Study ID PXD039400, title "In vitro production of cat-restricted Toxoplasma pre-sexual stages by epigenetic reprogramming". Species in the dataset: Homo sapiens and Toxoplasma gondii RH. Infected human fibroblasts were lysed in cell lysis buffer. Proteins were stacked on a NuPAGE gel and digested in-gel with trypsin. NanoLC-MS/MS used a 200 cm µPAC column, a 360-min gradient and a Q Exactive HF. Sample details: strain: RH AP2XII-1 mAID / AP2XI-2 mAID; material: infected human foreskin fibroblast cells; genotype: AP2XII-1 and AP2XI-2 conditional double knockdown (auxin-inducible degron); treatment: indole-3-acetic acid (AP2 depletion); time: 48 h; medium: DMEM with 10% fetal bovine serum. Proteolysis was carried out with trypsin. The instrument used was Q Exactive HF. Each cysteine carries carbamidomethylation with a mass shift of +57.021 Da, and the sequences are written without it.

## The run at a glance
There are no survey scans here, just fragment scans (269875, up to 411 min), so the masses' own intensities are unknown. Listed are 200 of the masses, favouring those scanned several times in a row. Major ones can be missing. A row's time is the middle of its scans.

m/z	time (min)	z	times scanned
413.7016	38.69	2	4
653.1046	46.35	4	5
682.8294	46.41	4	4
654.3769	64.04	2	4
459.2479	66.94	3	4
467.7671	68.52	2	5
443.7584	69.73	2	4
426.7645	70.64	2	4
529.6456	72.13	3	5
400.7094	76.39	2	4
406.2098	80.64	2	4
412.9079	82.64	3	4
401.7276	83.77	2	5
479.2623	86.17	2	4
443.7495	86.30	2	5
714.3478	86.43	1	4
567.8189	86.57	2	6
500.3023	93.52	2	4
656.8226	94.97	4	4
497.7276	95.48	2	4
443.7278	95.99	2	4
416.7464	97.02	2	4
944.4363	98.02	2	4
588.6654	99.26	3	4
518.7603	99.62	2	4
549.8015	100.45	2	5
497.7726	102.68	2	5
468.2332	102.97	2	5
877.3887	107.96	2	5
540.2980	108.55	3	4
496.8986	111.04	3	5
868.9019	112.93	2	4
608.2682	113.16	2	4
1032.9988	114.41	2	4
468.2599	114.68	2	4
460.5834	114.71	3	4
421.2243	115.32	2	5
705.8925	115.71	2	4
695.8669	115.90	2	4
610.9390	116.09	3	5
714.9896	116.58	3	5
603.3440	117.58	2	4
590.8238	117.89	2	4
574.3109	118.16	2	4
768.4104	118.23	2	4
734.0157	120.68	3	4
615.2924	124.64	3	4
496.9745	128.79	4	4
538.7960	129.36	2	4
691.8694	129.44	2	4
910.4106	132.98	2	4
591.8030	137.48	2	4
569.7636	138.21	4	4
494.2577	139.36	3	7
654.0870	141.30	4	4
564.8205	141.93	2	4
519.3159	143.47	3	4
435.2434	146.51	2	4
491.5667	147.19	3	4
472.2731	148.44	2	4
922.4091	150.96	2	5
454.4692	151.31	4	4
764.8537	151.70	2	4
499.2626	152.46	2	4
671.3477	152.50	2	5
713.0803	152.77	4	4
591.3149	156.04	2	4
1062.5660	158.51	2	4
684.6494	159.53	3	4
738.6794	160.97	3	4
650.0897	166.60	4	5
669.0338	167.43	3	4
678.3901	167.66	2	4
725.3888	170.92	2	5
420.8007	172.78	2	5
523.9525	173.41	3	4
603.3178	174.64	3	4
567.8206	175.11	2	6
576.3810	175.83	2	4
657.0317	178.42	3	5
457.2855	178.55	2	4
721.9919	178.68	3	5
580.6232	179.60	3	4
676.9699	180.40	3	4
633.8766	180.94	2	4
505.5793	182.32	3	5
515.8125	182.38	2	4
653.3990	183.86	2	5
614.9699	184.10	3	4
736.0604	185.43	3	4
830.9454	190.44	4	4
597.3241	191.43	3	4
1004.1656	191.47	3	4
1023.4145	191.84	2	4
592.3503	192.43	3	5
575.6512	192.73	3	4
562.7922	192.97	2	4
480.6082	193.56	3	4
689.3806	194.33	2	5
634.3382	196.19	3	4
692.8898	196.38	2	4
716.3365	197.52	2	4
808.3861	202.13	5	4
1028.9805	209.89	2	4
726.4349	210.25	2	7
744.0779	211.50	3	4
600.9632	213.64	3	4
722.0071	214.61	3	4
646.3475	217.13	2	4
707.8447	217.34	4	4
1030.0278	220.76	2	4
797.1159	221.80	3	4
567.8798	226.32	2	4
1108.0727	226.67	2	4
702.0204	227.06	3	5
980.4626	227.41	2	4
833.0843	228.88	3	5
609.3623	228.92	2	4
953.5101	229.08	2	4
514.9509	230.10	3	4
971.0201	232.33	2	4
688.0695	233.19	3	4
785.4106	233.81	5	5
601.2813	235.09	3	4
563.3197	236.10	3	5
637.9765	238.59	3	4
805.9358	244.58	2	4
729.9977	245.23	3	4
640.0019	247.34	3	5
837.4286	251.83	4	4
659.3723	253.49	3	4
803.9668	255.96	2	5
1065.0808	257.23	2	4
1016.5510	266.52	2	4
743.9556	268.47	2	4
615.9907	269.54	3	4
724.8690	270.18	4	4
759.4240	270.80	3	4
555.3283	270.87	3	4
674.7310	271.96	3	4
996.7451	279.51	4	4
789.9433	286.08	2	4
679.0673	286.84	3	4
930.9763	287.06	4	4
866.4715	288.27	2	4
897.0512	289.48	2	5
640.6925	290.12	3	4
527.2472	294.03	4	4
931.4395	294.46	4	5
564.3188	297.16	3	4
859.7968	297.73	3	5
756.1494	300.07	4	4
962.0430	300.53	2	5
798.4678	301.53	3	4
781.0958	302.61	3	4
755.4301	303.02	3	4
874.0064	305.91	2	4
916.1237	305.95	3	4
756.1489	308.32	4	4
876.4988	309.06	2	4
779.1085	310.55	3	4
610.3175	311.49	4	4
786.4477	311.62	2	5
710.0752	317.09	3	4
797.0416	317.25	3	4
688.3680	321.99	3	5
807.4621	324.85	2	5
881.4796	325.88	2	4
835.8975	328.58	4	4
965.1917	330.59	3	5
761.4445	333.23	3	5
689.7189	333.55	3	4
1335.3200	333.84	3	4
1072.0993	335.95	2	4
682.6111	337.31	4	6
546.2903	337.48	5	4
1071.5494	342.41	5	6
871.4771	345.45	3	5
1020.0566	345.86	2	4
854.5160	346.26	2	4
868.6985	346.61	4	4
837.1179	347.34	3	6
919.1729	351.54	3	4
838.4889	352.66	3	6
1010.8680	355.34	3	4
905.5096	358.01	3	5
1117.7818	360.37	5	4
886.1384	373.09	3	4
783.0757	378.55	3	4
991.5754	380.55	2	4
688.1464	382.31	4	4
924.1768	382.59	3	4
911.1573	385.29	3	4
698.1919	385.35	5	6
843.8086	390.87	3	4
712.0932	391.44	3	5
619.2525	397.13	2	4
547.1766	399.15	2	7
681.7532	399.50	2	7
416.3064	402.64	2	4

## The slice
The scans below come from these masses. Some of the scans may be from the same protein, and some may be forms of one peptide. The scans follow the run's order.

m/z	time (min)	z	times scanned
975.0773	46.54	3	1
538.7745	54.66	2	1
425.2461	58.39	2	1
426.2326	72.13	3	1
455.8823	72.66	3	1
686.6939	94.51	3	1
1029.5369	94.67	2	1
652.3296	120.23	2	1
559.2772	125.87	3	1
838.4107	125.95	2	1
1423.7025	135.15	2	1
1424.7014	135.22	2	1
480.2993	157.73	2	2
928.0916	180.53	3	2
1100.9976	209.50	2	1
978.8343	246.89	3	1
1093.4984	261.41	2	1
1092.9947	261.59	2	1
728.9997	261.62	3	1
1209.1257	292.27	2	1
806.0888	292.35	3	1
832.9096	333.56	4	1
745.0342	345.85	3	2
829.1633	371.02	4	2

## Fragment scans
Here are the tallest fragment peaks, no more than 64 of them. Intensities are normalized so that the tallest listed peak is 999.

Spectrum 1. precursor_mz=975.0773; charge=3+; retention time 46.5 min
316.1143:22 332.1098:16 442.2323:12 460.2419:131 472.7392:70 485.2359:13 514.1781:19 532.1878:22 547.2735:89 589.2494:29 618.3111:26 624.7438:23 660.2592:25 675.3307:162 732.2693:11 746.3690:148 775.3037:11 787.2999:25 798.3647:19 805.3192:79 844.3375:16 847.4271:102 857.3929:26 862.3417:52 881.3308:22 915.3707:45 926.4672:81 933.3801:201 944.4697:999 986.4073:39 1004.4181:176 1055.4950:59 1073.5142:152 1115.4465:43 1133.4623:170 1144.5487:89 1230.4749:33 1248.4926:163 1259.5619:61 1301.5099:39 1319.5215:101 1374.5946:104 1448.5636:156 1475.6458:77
Best candidate: KSDEESEGAAEDAETDDAEPTAGASPSEK - high, 99%
Identified fragments:
316.1143 → int. AED
332.1098 → int. SDE
442.2323 → y4-H2O
460.2419 → y4
472.7392 → y10++
485.2359 → int. PTAGAS
547.2735 → y5
589.2494 → b5
618.3111 → y6
624.7438 → b12++
660.2592 → b13++
675.3307 → y7
746.3690 → y8
775.3037 → b15++
787.2999 → b7-H2O
805.3192 → b7
844.3375 → b8-H2O
847.4271 → y9
862.3417 → b8
881.3308 → b17-H2O++
915.3707 → b9-H2O
926.4672 → y10-H2O
933.3801 → b9
944.4697 → y10
986.4073 → b10-H2O
1004.4181 → b10
1055.4950 → y11-H2O
1073.5142 → y11
1115.4465 → b11-H2O
1133.4623 → b11
1144.5487 → y12
1230.4749 → b12-H2O
1248.4926 → b12
1259.5619 → y13
1301.5099 → b13-H2O
1319.5215 → b13
1374.5946 → y14
1448.5636 → b14
1475.6458 → y15

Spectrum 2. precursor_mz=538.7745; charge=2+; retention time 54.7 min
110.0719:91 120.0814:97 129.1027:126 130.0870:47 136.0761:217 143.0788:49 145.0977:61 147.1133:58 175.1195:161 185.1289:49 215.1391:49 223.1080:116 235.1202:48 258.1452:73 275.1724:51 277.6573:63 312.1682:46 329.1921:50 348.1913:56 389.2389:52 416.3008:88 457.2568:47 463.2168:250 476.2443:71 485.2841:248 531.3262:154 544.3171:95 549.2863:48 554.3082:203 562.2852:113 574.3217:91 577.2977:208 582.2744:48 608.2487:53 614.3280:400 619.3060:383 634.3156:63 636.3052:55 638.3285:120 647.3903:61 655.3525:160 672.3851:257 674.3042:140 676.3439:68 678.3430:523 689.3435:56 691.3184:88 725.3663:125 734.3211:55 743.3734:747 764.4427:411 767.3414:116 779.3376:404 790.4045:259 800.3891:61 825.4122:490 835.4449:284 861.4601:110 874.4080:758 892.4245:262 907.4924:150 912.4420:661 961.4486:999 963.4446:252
Best candidate: IALCGVN(deam)GSGK - high, 99%
Identified fragments:
129.1027 → y1-H2O
130.0870 → y1-NH3
147.1133 → y1
185.1289 → b2
223.1080 → y5-H2O++
348.1913 → y4
463.2168 → y5
562.2852 → y6
619.3060 → y7
779.3376 → y8
874.4080 → y9-H2O
892.4245 → y9

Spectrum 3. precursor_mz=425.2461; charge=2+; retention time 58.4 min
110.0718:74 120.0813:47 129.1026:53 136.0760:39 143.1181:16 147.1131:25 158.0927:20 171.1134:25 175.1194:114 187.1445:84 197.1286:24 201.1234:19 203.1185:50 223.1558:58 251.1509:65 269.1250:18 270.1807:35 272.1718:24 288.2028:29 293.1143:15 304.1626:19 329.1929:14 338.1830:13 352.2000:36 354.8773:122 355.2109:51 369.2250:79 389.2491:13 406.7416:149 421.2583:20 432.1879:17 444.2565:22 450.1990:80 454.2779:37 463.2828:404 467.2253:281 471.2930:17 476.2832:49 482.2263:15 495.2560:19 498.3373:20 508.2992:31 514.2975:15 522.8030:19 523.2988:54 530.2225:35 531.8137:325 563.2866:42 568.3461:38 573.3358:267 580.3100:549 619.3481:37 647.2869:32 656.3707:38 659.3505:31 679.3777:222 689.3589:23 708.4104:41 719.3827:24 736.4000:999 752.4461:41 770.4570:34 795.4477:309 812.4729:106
Best candidate: LGVIYER - high, 99%
Identified fragments:
136.0760 → imm Y
143.1181 → a2
158.0927 → y1-NH3
171.1134 → b2
175.1194 → y1
270.1807 → b3
293.1143 → int. YE
304.1626 → y2
450.1990 → y3-NH3
467.2253 → y3
563.2866 → y4-NH3
580.3100 → y4
679.3777 → y5
736.4000 → y6

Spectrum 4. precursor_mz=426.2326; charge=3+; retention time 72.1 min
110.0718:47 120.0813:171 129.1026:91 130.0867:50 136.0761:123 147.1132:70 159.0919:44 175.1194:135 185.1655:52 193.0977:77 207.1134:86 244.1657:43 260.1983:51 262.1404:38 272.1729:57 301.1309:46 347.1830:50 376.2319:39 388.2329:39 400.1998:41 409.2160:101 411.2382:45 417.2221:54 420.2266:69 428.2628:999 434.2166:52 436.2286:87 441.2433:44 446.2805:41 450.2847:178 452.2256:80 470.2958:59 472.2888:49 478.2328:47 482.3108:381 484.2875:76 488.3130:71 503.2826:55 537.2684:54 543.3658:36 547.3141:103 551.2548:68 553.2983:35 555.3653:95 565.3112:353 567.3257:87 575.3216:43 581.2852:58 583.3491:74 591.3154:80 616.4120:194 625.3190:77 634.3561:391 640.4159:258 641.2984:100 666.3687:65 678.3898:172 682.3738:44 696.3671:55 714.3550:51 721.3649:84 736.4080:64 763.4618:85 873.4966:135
Best candidate: HVQSFIDKFR - fairly high, 90%
Identified fragments:
110.0718 → imm H
120.0813 → imm F
175.1194 → y1
347.1830 → b3-H2O
420.2266 → prec-H2O+++
434.2166 → b4-H2O
450.2847 → y3
452.2256 → b4
565.3112 → y4
581.2852 → b5-H2O
678.3898 → y5

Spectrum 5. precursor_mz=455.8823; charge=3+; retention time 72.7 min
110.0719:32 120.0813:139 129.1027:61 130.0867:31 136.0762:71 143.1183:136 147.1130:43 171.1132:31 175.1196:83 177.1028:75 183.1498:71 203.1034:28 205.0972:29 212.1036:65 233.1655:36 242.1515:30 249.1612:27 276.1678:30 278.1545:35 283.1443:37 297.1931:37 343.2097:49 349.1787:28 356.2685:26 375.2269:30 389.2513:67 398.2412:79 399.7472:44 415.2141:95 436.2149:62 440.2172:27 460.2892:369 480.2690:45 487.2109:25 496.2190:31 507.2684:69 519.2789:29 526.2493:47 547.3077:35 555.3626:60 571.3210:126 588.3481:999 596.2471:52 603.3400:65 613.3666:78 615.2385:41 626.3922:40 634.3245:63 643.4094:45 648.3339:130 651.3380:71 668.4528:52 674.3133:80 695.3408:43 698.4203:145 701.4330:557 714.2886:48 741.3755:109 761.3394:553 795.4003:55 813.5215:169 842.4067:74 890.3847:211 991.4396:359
Best candidate: GLGFTESMQHMK - high, 99%
Identified fragments:
110.0719 → imm H
120.0813 → imm F
129.1027 → y1-H2O
130.0867 → y1-NH3
143.1183 → a2
147.1130 → y1
171.1132 → b2
278.1545 → y2
415.2141 → y3
487.2109 → y8-H2O++
496.2190 → y8++
526.2493 → y4-NH3
674.3133 → y5
761.3394 → y6
890.3847 → y7
991.4396 → y8
Likely also present: GGPLQALTR [z=2] - y1 175.1196, b3 212.1036, y2 276.1678, y3 389.2513, y4 460.2892, y5 588.3481, y6 701.4330

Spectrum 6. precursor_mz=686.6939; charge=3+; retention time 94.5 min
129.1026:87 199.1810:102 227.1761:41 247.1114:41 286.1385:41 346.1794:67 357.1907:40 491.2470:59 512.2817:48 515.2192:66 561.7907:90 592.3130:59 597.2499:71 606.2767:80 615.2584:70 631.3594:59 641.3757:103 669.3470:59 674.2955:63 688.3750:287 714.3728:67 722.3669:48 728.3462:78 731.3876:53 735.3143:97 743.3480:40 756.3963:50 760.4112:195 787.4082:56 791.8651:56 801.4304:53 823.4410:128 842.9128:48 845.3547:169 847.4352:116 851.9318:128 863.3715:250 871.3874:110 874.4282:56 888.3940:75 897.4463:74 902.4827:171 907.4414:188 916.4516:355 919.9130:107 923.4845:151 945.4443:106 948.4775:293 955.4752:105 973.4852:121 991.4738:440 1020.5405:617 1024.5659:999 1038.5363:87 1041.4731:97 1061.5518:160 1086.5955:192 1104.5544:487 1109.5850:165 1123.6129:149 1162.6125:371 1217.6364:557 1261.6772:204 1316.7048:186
Best candidate: LLEEEQVLLKQEDQSEK - high, 99%
Identified fragments:
129.1026 → y1-H2O
199.1810 → a2
227.1761 → b2
491.2470 → y4
606.2767 → y5
714.3728 → y12-NH3++
735.3143 → y6
787.4082 → y13++
842.9128 → y14-H2O++
845.3547 → y7-H2O
851.9318 → y14++
863.3715 → y7
907.4414 → y15-H2O++
916.4516 → y15++
991.4738 → y8
1104.5544 → y9
1217.6364 → y10
1316.7048 → y11

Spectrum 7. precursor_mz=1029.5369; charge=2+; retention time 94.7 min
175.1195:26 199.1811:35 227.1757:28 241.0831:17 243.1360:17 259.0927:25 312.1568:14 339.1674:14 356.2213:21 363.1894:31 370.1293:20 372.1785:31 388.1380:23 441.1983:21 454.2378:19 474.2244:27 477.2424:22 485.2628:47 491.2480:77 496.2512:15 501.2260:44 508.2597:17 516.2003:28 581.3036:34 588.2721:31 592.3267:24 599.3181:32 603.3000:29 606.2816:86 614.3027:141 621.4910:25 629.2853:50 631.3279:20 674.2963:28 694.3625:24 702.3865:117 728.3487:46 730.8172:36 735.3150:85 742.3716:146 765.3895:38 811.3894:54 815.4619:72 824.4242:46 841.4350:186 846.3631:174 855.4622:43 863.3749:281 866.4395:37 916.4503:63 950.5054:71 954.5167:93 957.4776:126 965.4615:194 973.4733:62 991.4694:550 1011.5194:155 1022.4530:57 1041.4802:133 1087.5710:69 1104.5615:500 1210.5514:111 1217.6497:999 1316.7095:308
The same neutral mass as scan 6, in a different charge state and at about the same time. Shared peaks include scan 6's y5, y6, y7, y8, y9, y10, y11 and y15++.
Best candidate: LLEEEQVLLKQEDQSEK - high, 99%
Identified fragments:
199.1811 → a2
227.1757 → b2
241.0831 → int. EE-H2O
243.1360 → int. LE
259.0927 → int. EE
356.2213 → b3
363.1894 → y3
372.1785 → int. LEE
388.1380 → int. EEE
474.2244 → y4-NH3
485.2628 → b4
491.2480 → y4
588.2721 → y5-H2O
606.2816 → y5
614.3027 → b5
735.3150 → y6
742.3716 → b6
841.4350 → b7
846.3631 → y7-NH3
863.3749 → y7
916.4503 → y15++
954.5167 → b8
973.4733 → y8-H2O
991.4694 → y8
1104.5615 → y9
1217.6497 → y10
1316.7095 → y11

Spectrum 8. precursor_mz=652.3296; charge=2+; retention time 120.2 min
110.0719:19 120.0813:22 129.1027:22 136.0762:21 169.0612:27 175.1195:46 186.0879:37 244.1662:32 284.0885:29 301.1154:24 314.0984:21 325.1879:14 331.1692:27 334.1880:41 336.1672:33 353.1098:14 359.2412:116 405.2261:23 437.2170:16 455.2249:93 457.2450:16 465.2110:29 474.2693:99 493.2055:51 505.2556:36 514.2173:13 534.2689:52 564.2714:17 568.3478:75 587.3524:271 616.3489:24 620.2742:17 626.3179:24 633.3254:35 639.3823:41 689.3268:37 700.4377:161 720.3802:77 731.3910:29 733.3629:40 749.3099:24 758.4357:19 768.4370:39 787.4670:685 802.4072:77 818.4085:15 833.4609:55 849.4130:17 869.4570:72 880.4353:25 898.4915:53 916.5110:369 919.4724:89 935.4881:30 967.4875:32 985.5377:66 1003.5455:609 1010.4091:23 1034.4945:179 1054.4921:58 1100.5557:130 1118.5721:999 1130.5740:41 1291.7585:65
Best candidate: GQDSESIIDALR - high, 99%
Identified fragments:
169.0612 → b2-NH3
175.1195 → y1
186.0879 → b2
284.0885 → b3-NH3
301.1154 → b3
359.2412 → y3
457.2450 → y4-NH3
474.2693 → y4
587.3524 → y5
700.4377 → y6
787.4670 → y7
916.5110 → y8
985.5377 → y9-H2O
1003.5455 → y9
1100.5557 → y10-H2O
1118.5721 → y10

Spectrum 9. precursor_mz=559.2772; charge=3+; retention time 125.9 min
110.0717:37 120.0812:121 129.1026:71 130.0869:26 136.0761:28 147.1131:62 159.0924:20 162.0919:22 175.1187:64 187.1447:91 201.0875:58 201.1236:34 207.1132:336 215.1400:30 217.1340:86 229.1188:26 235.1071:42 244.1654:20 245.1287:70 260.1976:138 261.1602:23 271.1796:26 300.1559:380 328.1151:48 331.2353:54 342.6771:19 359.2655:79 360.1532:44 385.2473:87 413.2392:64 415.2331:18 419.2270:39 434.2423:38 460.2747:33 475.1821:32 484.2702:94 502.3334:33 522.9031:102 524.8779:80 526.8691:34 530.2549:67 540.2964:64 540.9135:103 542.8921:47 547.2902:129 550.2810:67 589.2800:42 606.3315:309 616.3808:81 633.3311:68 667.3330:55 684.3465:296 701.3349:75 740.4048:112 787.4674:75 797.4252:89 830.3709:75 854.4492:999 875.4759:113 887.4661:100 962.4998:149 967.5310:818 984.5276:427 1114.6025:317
Best candidate: SFDDPFLGLHQNSAK - high, 99%
Identified fragments:
110.0717 → imm H
120.0812 → imm F
129.1026 → y1-H2O
130.0869 → y1-NH3
147.1131 → y1
201.1236 → y2-NH3
207.1132 → a2
217.1340 → int. PF-CO
235.1071 → b2
245.1287 → int. PF
261.1602 → int. FL
328.1151 → int. DDP
342.6771 → y6++
360.1532 → int. DPF
415.2331 → int. PFLG
419.2270 → y4
475.1821 → int. FDDP
484.2702 → y9++
530.2549 → y5-NH3
547.2902 → y5
606.3315 → y11++
684.3465 → y6
797.4252 → y7
854.4492 → y8
967.5310 → y9
1114.6025 → y10

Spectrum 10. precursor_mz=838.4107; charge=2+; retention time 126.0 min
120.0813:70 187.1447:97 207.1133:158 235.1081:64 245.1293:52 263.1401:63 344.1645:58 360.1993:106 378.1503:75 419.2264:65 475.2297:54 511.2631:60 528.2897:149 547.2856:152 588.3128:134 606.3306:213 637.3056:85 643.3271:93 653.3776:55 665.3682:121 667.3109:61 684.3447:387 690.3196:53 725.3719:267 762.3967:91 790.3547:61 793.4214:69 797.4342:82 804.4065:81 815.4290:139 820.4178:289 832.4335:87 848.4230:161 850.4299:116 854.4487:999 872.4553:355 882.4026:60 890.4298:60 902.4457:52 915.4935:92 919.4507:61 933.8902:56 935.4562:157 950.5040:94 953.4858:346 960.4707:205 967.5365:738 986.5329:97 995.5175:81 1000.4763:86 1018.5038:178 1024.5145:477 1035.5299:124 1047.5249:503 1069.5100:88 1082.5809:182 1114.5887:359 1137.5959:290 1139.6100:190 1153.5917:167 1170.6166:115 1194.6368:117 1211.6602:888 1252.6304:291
Same neutral mass as scan 9, at another charge and at about the same time. Shared peaks include that scan's b2, y4, y5, y6, y7, y8, y9 and y11++.
Best candidate: SFDDPFLGLHQNSAK - high, 99%
Identified fragments:
120.0813 → imm F
207.1133 → a2
235.1081 → b2
419.2264 → y4
547.2856 → y5
606.3306 → y11++
667.3109 → y6-NH3
684.3447 → y6
797.4342 → y7
854.4487 → y8
950.5040 → y9-NH3
967.5365 → y9
1194.6368 → y11-NH3
1211.6602 → y11
Likely also present: TLDGEQCTTEQDLADLHLDANR [z=3] - y3 360.1993, y4 475.2297, y5 588.3128, y6 725.3719, y8 953.4858, y9 1024.5145, y11 1252.6304

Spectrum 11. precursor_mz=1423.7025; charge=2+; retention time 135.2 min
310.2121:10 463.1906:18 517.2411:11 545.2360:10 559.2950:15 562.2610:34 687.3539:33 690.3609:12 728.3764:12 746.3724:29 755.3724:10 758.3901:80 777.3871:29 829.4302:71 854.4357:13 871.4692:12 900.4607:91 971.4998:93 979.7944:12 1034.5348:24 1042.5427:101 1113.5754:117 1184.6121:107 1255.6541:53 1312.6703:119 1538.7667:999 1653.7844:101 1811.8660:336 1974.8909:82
Best candidate: VNYNAPVLYGTDPEGAAAAAAAAQQQQR as its M+1 isotope - high, 99%
Identified fragments:
310.2121 → int. PVL
463.1906 → int. NYNA
545.2360 → b5-NH3
559.2950 → y4
562.2610 → b5
687.3539 → y5
758.3901 → b7
829.4302 → y7
854.4357 → b8-NH3
871.4692 → b8
900.4607 → y8
971.4998 → y9
1034.5348 → b9
1042.5427 → y10
1113.5754 → y11
1184.6121 → y12
1255.6541 → y13
1312.6703 → y14
1538.7667 → y16
1653.7844 → y17
1811.8660 → y19

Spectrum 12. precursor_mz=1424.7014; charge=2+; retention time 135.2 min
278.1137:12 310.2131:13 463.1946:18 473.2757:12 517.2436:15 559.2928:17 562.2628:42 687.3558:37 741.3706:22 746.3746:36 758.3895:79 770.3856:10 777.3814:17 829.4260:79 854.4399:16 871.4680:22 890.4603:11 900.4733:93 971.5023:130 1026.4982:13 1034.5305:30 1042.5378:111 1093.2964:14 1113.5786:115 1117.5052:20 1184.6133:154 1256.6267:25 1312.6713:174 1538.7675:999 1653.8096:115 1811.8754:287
Best candidate: VNYNAPVLYGTDPEGAAAAAAAAQQQQR as its M+3 isotope - high, 99%
Identified fragments:
278.1137 → int. NY
310.2131 → int. PVL
463.1946 → int. NYNA
473.2757 → int. PVLY
559.2928 → y4
562.2628 → b5
687.3558 → y5
758.3895 → b7
829.4260 → y7
854.4399 → b8-NH3
871.4680 → b8
900.4733 → y8
971.5023 → y9
1034.5305 → b9
1042.5378 → y10
1113.5786 → y11
1184.6133 → y12
1312.6713 → y14
1538.7675 → y16
1653.8096 → y17
1811.8754 → y19

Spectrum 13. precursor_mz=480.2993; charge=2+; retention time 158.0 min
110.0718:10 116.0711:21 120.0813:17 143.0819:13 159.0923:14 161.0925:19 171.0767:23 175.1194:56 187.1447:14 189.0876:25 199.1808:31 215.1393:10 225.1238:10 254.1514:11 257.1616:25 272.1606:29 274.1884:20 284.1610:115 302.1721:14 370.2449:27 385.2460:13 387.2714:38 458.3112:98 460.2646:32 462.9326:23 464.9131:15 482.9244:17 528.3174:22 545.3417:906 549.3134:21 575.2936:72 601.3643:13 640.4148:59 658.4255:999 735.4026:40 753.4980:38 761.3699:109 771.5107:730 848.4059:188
Best candidate: STLLSALVR - high, 99%
Identified fragments:
161.0925 → a2
171.0767 → b2-H2O
175.1194 → y1
187.1447 → int. TL-CO
189.0876 → b2
215.1393 → int. TL
254.1514 → int. LSA-H2O
257.1616 → y2-NH3
272.1606 → int. LSA
274.1884 → y2
284.1610 → b3-H2O
302.1721 → b3
370.2449 → y3-NH3
385.2460 → int. LLSA
387.2714 → y3
458.3112 → y4
528.3174 → y5-NH3
545.3417 → y5
640.4148 → y6-H2O
658.4255 → y6
753.4980 → y7-H2O
771.5107 → y7

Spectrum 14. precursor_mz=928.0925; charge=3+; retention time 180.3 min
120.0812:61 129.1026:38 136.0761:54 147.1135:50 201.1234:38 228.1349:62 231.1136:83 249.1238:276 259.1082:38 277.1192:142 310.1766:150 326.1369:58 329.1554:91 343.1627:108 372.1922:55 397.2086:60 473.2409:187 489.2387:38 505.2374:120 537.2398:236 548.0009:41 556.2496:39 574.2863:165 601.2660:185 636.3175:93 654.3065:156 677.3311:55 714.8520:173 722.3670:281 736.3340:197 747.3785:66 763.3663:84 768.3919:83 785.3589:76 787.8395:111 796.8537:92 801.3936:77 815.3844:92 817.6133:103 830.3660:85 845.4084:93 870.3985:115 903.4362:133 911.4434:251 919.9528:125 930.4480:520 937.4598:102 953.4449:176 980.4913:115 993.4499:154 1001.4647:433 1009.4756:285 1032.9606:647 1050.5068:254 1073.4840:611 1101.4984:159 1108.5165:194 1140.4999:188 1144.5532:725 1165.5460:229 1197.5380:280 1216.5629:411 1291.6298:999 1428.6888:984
Best candidate: EFLNDVCTDM(ox)IHFTNQNLTYYK - fairly high, 90%
Identified fragments:
120.0812 → imm F
129.1026 → y1-H2O
136.0761 → imm Y
147.1135 → y1
228.1349 → int. LN
249.1238 → a2
259.1082 → b2-H2O
277.1192 → b2
310.1766 → y2
343.1627 → int. LND
372.1922 → b3-H2O
473.2409 → y3
574.2863 → y4
601.2660 → b5-H2O
714.8520 → y11++
1032.9606 → y16++
1073.4840 → y17-H2O++
1144.5532 → y9
1291.6298 → y10
1428.6888 → y11

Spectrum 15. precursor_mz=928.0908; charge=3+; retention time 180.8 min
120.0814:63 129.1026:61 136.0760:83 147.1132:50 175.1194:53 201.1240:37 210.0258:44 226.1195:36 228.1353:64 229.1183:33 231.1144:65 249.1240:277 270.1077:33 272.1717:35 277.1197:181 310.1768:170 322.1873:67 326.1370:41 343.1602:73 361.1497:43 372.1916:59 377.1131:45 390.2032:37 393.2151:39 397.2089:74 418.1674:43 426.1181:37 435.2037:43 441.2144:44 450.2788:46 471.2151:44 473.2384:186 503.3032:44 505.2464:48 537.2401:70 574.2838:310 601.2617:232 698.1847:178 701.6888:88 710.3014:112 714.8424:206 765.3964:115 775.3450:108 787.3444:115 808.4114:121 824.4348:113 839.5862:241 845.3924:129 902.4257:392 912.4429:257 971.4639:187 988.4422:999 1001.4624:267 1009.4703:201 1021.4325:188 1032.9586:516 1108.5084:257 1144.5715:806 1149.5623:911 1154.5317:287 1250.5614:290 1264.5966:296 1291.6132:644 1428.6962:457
The same precursor as scan 14. The peaks in common include scan 14's y2, y3, y4, y9, y10, y11, y11++ and y16++.
Best candidate: EFLNDVCTDM(ox)IHFTNQNLTYYK - high, 99%
Identified fragments:
120.0814 → imm F
129.1026 → y1-H2O
136.0760 → imm Y
147.1132 → y1
228.1353 → int. LN
249.1240 → a2
277.1197 → b2
310.1768 → y2
343.1602 → int. LND
372.1916 → b3-H2O
377.1131 → int. CTD
390.2032 → b3
473.2384 → y3
574.2838 → y4
601.2617 → b5-H2O
714.8424 → y11++
902.4257 → y14++
912.4429 → y7-NH3
1032.9586 → y16++
1144.5715 → y9
1291.6132 → y10
1428.6962 → y11

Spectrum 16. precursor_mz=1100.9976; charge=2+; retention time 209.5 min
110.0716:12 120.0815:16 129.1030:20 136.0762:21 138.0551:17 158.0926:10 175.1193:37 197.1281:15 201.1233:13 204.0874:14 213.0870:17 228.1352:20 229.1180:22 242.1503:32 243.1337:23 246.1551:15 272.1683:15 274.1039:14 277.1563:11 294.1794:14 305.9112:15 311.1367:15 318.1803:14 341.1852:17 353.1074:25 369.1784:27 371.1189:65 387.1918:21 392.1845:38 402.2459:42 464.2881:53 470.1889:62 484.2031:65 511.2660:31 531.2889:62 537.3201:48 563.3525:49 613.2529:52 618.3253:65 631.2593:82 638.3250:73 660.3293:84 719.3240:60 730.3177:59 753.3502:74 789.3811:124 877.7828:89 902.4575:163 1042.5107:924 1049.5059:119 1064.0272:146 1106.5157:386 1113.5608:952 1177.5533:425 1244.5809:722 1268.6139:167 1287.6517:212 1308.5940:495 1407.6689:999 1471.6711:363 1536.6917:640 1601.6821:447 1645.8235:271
Best candidate: VDDGTLEYMAGM(ox)LEEEGVAR - high, 99%
Identified fragments:
136.0762 → imm Y
158.0926 → y1-NH3
175.1193 → y1
228.1352 → int. GVA
246.1551 → y2
274.1039 → int. DGT
402.2459 → y4
470.1889 → b5-H2O
531.2889 → y5
660.3293 → y6
789.3811 → y7
902.4575 → y8
1042.5107 → y10-CH4SO
1106.5157 → y10
1113.5608 → y11-CH4SO
1177.5533 → y11
1308.5940 → y12
1536.6917 → y14-CH4SO

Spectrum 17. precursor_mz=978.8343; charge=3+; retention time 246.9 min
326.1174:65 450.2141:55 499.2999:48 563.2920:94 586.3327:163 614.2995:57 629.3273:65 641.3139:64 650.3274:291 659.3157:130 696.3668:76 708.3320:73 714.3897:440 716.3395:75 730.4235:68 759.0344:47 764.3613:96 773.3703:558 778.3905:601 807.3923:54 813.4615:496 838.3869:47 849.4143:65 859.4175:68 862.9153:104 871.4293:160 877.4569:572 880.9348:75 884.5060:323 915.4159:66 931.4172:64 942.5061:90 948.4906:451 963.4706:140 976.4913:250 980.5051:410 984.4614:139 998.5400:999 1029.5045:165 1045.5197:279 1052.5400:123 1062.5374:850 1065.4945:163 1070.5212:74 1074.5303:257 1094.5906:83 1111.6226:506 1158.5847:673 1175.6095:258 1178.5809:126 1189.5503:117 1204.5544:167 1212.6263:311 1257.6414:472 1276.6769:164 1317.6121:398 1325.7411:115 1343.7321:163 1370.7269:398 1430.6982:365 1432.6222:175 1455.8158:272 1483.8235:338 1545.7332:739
Best candidate: IGYFTQQHVDQLDLTLNAVQSLQM(ox)R - high, 99%
Identified fragments:
450.2141 → y3
499.2999 → y4-CH4SO
563.2920 → y4
586.3327 → y5-CH4SO
650.3274 → y5
659.3157 → b11++
714.3897 → y6-CH4SO
764.3613 → b13-H2O++
773.3703 → b13++
778.3905 → y6
871.4293 → b15-H2O++
877.4569 → y7
948.4906 → y8
980.5051 → y17++
998.5400 → y9-CH4SO
1029.5045 → b18++
1045.5197 → y9-NH3
1062.5374 → y9
1070.5212 → b19-NH3++
1074.5303 → b9
1111.6226 → y10-CH4SO
1158.5847 → y10-NH3
1175.6095 → y10
1189.5503 → b10
1276.6769 → y11
1317.6121 → b11
1430.6982 → b12
1545.7332 → b13

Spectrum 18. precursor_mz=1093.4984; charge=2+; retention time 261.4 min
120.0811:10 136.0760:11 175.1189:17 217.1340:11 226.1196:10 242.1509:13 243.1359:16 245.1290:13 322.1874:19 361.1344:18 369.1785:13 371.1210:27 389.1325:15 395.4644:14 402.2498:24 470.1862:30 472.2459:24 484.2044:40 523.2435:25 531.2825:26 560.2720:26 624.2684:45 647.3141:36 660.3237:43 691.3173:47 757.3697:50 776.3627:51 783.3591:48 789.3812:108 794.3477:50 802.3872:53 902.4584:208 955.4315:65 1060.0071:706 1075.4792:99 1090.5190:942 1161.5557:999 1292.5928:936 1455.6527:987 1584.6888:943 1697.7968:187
Best candidate: VDDGTLEYMAGMLEEEGVAR as its M+1 isotope - high, 99%
Identified fragments:
136.0760 → imm Y
175.1189 → y1
243.1359 → int. LE
389.1325 → int. DDGT
402.2498 → y4
470.1862 → b5-H2O
531.2825 → y5
660.3237 → y6
789.3812 → y7
902.4584 → y8
1090.5190 → y10
1161.5557 → y11
1292.5928 → y12
1455.6527 → y13
1584.6888 → y14
1697.7968 → y15

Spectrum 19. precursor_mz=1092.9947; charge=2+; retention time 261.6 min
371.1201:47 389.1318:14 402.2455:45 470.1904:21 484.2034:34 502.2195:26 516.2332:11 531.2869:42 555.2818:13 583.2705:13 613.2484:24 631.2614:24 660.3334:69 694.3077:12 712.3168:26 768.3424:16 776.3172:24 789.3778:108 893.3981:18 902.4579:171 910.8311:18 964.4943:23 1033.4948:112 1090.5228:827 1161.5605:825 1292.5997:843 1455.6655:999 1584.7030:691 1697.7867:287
Relative to scan 16, this peptide measures about 16.01 Da lighter. Recurring here: that scan's y4, y5, y6, y7 and y8. Shifted by that mass: that scan's y10 to 1090.5228, y11 to 1161.5605, y12 to 1292.5997.
Best candidate: VDDGTLEYMAGMLEEEGVAR - high, 99%
Identified fragments:
389.1318 → int. DDGT
402.2455 → y4
470.1904 → b5-H2O
531.2869 → y5
583.2705 → b6-H2O
660.3334 → y6
712.3168 → b7-H2O
789.3778 → y7
893.3981 → b8
902.4579 → y8
1033.4948 → y9
1090.5228 → y10
1161.5605 → y11
1292.5997 → y12
1455.6655 → y13
1584.7030 → y14
1697.7867 → y15

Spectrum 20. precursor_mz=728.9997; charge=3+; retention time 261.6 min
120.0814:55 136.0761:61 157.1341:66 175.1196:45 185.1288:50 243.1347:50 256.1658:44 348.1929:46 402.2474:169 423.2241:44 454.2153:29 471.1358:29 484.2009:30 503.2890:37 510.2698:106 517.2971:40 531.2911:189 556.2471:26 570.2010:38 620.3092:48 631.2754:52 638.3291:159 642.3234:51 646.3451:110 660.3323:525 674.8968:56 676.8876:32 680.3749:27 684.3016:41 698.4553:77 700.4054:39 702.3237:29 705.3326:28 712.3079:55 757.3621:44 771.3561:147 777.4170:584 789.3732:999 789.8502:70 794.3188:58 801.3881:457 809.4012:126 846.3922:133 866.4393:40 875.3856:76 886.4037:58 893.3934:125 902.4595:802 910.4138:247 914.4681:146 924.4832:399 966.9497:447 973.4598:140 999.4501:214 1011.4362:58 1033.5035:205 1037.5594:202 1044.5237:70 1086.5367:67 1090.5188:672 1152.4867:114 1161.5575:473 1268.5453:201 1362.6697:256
Same neutral mass as scan 19, at another charge and at about the same time. Shared peaks include scan 19's y4, y5, y6, y7, y8, y9, y10 and y11.
Best candidate: VDDGTLEYMAGMLEEEGVAR - high, 99%
Identified fragments:
136.0761 → imm Y
175.1196 → y1
243.1347 → int. LE
402.2474 → y4
531.2911 → y5
642.3234 → y6-H2O
660.3323 → y6
712.3079 → b7-H2O
771.3561 → y7-H2O
789.3732 → y7
875.3856 → b8-H2O
893.3934 → b8
902.4595 → y8
1033.5035 → y9
1090.5188 → y10
1152.4867 → b11
1161.5575 → y11
Likely also present: AIAYLFPSGLFEK [z=2] - b2 185.1288, b3 256.1658, y3 423.2241, y7 777.4170, y8 924.4832

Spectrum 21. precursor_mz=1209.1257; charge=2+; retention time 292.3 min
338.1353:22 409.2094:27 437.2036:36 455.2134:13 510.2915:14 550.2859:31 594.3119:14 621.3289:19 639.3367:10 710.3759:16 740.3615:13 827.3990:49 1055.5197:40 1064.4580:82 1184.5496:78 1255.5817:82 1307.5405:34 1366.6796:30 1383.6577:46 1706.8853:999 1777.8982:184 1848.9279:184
Best candidate: EPEVLAAPLLQAEEVSFSYAPR as its M+1 isotope - fairly high, 90%
Identified fragments:
338.1353 → b3-H2O
437.2036 → b4-H2O
455.2134 → b4
510.2915 → int. PEVLA
550.2859 → b5-H2O
621.3289 → b6-H2O
639.3367 → b6
710.3759 → b7
740.3615 → y6
827.3990 → y7
1055.5197 → y9
1184.5496 → y10
1255.5817 → y11
1383.6577 → y12
1706.8853 → y15
1777.8982 → y16
1848.9279 → y17

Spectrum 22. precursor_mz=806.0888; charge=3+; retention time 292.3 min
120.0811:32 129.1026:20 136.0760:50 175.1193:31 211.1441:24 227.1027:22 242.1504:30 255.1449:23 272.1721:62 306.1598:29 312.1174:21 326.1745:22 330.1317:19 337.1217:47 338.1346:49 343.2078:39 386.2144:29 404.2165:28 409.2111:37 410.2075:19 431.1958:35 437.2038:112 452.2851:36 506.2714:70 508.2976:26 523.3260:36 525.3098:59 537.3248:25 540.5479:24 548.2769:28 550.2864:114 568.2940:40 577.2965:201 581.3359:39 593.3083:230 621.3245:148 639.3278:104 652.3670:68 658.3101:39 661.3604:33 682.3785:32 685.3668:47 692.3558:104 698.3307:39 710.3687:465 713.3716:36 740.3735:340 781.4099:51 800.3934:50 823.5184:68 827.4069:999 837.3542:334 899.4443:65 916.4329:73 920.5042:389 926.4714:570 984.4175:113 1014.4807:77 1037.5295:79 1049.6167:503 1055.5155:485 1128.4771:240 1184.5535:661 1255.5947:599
Best candidate: EPEVLAAPLLQAEEVSFSYAPR - high, 99%
Identified fragments:
120.0811 → imm F
136.0760 → imm Y
175.1193 → y1
211.1441 → int. PL
227.1027 → b2
242.1504 → int. LQ
255.1449 → y2-NH3
272.1721 → y2
312.1174 → int. AEE-H2O
330.1317 → int. AEE
338.1346 → b3-H2O
343.2078 → y3
437.2038 → b4-H2O
452.2851 → int. PLLQ
506.2714 → y4
523.3260 → int. PLLQA
550.2864 → b5-H2O
568.2940 → b5
593.3083 → y5
621.3245 → b6-H2O
639.3278 → b6
652.3670 → int. PLLQAE
682.3785 → a7
692.3558 → b7-H2O
710.3687 → b7
740.3735 → y6
827.4069 → y7
920.5042 → b9
926.4714 → y8
1055.5155 → y9
1184.5535 → y10
1255.5947 → y11

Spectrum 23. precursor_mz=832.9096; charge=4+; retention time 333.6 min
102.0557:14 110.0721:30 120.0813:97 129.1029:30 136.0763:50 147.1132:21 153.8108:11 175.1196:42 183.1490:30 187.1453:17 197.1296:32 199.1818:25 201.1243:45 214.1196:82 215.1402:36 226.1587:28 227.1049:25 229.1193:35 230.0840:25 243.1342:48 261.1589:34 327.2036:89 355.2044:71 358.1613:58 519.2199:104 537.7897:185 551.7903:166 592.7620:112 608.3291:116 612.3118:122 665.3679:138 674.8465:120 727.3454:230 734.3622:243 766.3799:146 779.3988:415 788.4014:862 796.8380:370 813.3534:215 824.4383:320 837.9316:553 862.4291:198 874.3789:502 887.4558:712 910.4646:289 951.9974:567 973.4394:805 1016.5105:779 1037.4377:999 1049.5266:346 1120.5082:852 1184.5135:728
Best candidate: GGVLLVSHDSHLLSCVVEEIFYM(ox)DEQAHK - high, 99%
Identified fragments:
102.0557 → imm E
110.0721 → imm H
120.0813 → imm F
129.1029 → y1-H2O
136.0763 → imm Y
147.1132 → y1
201.1243 → int. LS
214.1196 → b3
215.1402 → int. EI-CO
229.1193 → int. VE
243.1342 → int. EI
261.1589 → int. IF
327.2036 → b4
355.2044 → y3
358.1613 → int. VEE
519.2199 → y8++
551.7903 → b11++
592.7620 → y9++
608.3291 → b12++
612.3118 → y5
727.3454 → y6
779.3988 → b15-H2O++
788.4014 → b15++
837.9316 → b16++
874.3789 → y7
887.4558 → b17++
951.9974 → b18++
973.4394 → y8-CH4SO
1016.5105 → b19++
1037.4377 → y8
1120.5082 → y9-CH4SO
1184.5135 → y9

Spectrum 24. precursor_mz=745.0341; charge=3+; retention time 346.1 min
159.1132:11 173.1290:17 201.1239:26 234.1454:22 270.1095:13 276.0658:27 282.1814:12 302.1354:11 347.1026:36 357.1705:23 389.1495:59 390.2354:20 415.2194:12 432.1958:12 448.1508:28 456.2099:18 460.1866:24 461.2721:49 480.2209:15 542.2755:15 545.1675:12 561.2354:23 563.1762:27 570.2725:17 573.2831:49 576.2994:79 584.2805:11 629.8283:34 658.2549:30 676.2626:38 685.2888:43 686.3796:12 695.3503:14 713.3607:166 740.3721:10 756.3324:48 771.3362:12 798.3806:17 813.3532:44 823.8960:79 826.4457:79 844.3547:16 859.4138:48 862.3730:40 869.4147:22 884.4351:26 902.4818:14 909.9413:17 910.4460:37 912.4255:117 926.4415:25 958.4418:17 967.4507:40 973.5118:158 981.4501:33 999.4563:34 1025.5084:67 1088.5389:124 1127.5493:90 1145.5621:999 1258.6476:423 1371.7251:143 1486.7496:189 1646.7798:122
Best candidate: LSVDTACDLIGDFLHDAGVSK - high, 99%
Identified fragments:
173.1290 → a2
201.1239 → b2
234.1454 → y2
276.0658 → int. CD
282.1814 → b3-H2O
302.1354 → int. SVD
347.1026 → int. ACD
389.1495 → int. CDL
390.2354 → y4
415.2194 → b4
448.1508 → int. DTAC
460.1866 → int. ACDL
461.2721 → y5
573.2831 → y11++
576.2994 → y6
629.8283 → y12++
695.3503 → y7-H2O
713.3607 → y7
823.8960 → y15++
826.4457 → y8
844.3547 → b8-H2O
859.4138 → y16++
862.3730 → b8
909.9413 → y17++
910.4460 → y17++ iso1
958.4418 → y18-H2O++
967.4507 → y18++
973.5118 → y9
1088.5389 → b10
1127.5493 → b11-H2O
1145.5621 → b11
1258.6476 → y12
1371.7251 → y13
1486.7496 → y14
1646.7798 → y15

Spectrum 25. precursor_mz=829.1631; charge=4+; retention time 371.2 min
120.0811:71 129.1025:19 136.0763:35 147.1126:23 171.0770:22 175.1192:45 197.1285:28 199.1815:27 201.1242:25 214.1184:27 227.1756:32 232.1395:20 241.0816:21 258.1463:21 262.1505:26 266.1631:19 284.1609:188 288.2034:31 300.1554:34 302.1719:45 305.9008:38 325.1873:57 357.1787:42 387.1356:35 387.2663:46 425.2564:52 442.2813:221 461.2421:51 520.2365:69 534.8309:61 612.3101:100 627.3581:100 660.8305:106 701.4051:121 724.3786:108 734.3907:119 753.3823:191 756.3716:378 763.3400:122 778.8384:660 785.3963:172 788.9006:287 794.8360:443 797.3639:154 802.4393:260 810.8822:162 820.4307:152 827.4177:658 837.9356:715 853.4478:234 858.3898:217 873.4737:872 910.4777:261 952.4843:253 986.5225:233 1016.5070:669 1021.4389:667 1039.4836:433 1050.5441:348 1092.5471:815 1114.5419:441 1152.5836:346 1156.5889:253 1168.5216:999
Best candidate: GGVLLVSHDSHLLSCVVEEIFYMDEQAHK as its M+1 isotope - fairly high, 90%
Identified fragments:
120.0811 → imm F
129.1025 → y1-H2O
136.0763 → imm Y
147.1126 → y1
214.1184 → b3
266.1631 → y2-H2O
612.3101 → y5
837.9356 → b16++
1016.5070 → b19++
1021.4389 → y8

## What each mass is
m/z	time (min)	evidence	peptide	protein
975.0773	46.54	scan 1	KSDEESEGAAEDAETDDAEPTAGASPSEK	ABC.F1
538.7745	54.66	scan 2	IALCGVN(deam)GSGK	ABC.F1
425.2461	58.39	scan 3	LGVIYER	ABC.F1
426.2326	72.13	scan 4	HVQSFIDKFR	ABC.F1
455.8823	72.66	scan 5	GLGFTESMQHMK	ABC.F1
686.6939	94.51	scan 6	LLEEEQVLLKQEDQSEK	ABC.F1
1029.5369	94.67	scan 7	LLEEEQVLLKQEDQSEK	ABC.F1
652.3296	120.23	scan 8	GQDSESIIDALR	ABC.F1
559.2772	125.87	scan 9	SFDDPFLGLHQNSAK	ABC.F1
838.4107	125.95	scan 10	SFDDPFLGLHQNSAK	ABC.F1
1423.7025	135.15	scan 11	VNYNAPVLYGTDPEGAAAAAAAAQQQQR as its M+1 isotope	ABC.F1
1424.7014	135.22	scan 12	VNYNAPVLYGTDPEGAAAAAAAAQQQQR as its M+3 isotope	ABC.F1
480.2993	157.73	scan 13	STLLSALVR	ABC.F1
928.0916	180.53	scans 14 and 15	EFLNDVCTDM(ox)IHFTNQNLTYYK	ABC.F1
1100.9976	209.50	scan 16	VDDGTLEYMAGM(ox)LEEEGVAR	ABC.F1
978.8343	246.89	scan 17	IGYFTQQHVDQLDLTLNAVQSLQM(ox)R	ABC.F1
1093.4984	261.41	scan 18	VDDGTLEYMAGMLEEEGVAR as its M+1 isotope	ABC.F1
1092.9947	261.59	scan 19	VDDGTLEYMAGMLEEEGVAR	ABC.F1
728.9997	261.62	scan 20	VDDGTLEYMAGMLEEEGVAR	ABC.F1
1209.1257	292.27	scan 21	EPEVLAAPLLQAEEVSFSYAPR as its M+1 isotope	ABC.F1
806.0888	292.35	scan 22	EPEVLAAPLLQAEEVSFSYAPR	ABC.F1
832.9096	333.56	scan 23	GGVLLVSHDSHLLSCVVEEIFYM(ox)DEQAHK	ABC.F1
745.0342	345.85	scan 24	LSVDTACDLIGDFLHDAGVSK	ABC.F1
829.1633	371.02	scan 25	GGVLLVSHDSHLLSCVVEEIFYMDEQAHK as its M+1 isotope	ABC.F1

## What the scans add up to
- Scans 1, 2, 3, 4, 5, 6, 7, 8, 9, 10, 11, 12, 13, 14, 15, 16, 17, 18, 19, 20, 21, 22, 23, 24 and 25: 16 peptides of ATP-binding cassette protein subfamily F member 1 (ABC.F1, Q4FAB6, Toxoplasma gondii). These scans cover residues 2-13, 20-60, 139-181, 261-269, 309-325, 330-336, 355-366, 440-461, 491-500, 537-587, 615-625, 651-675 and 754-782 of its 811 residues.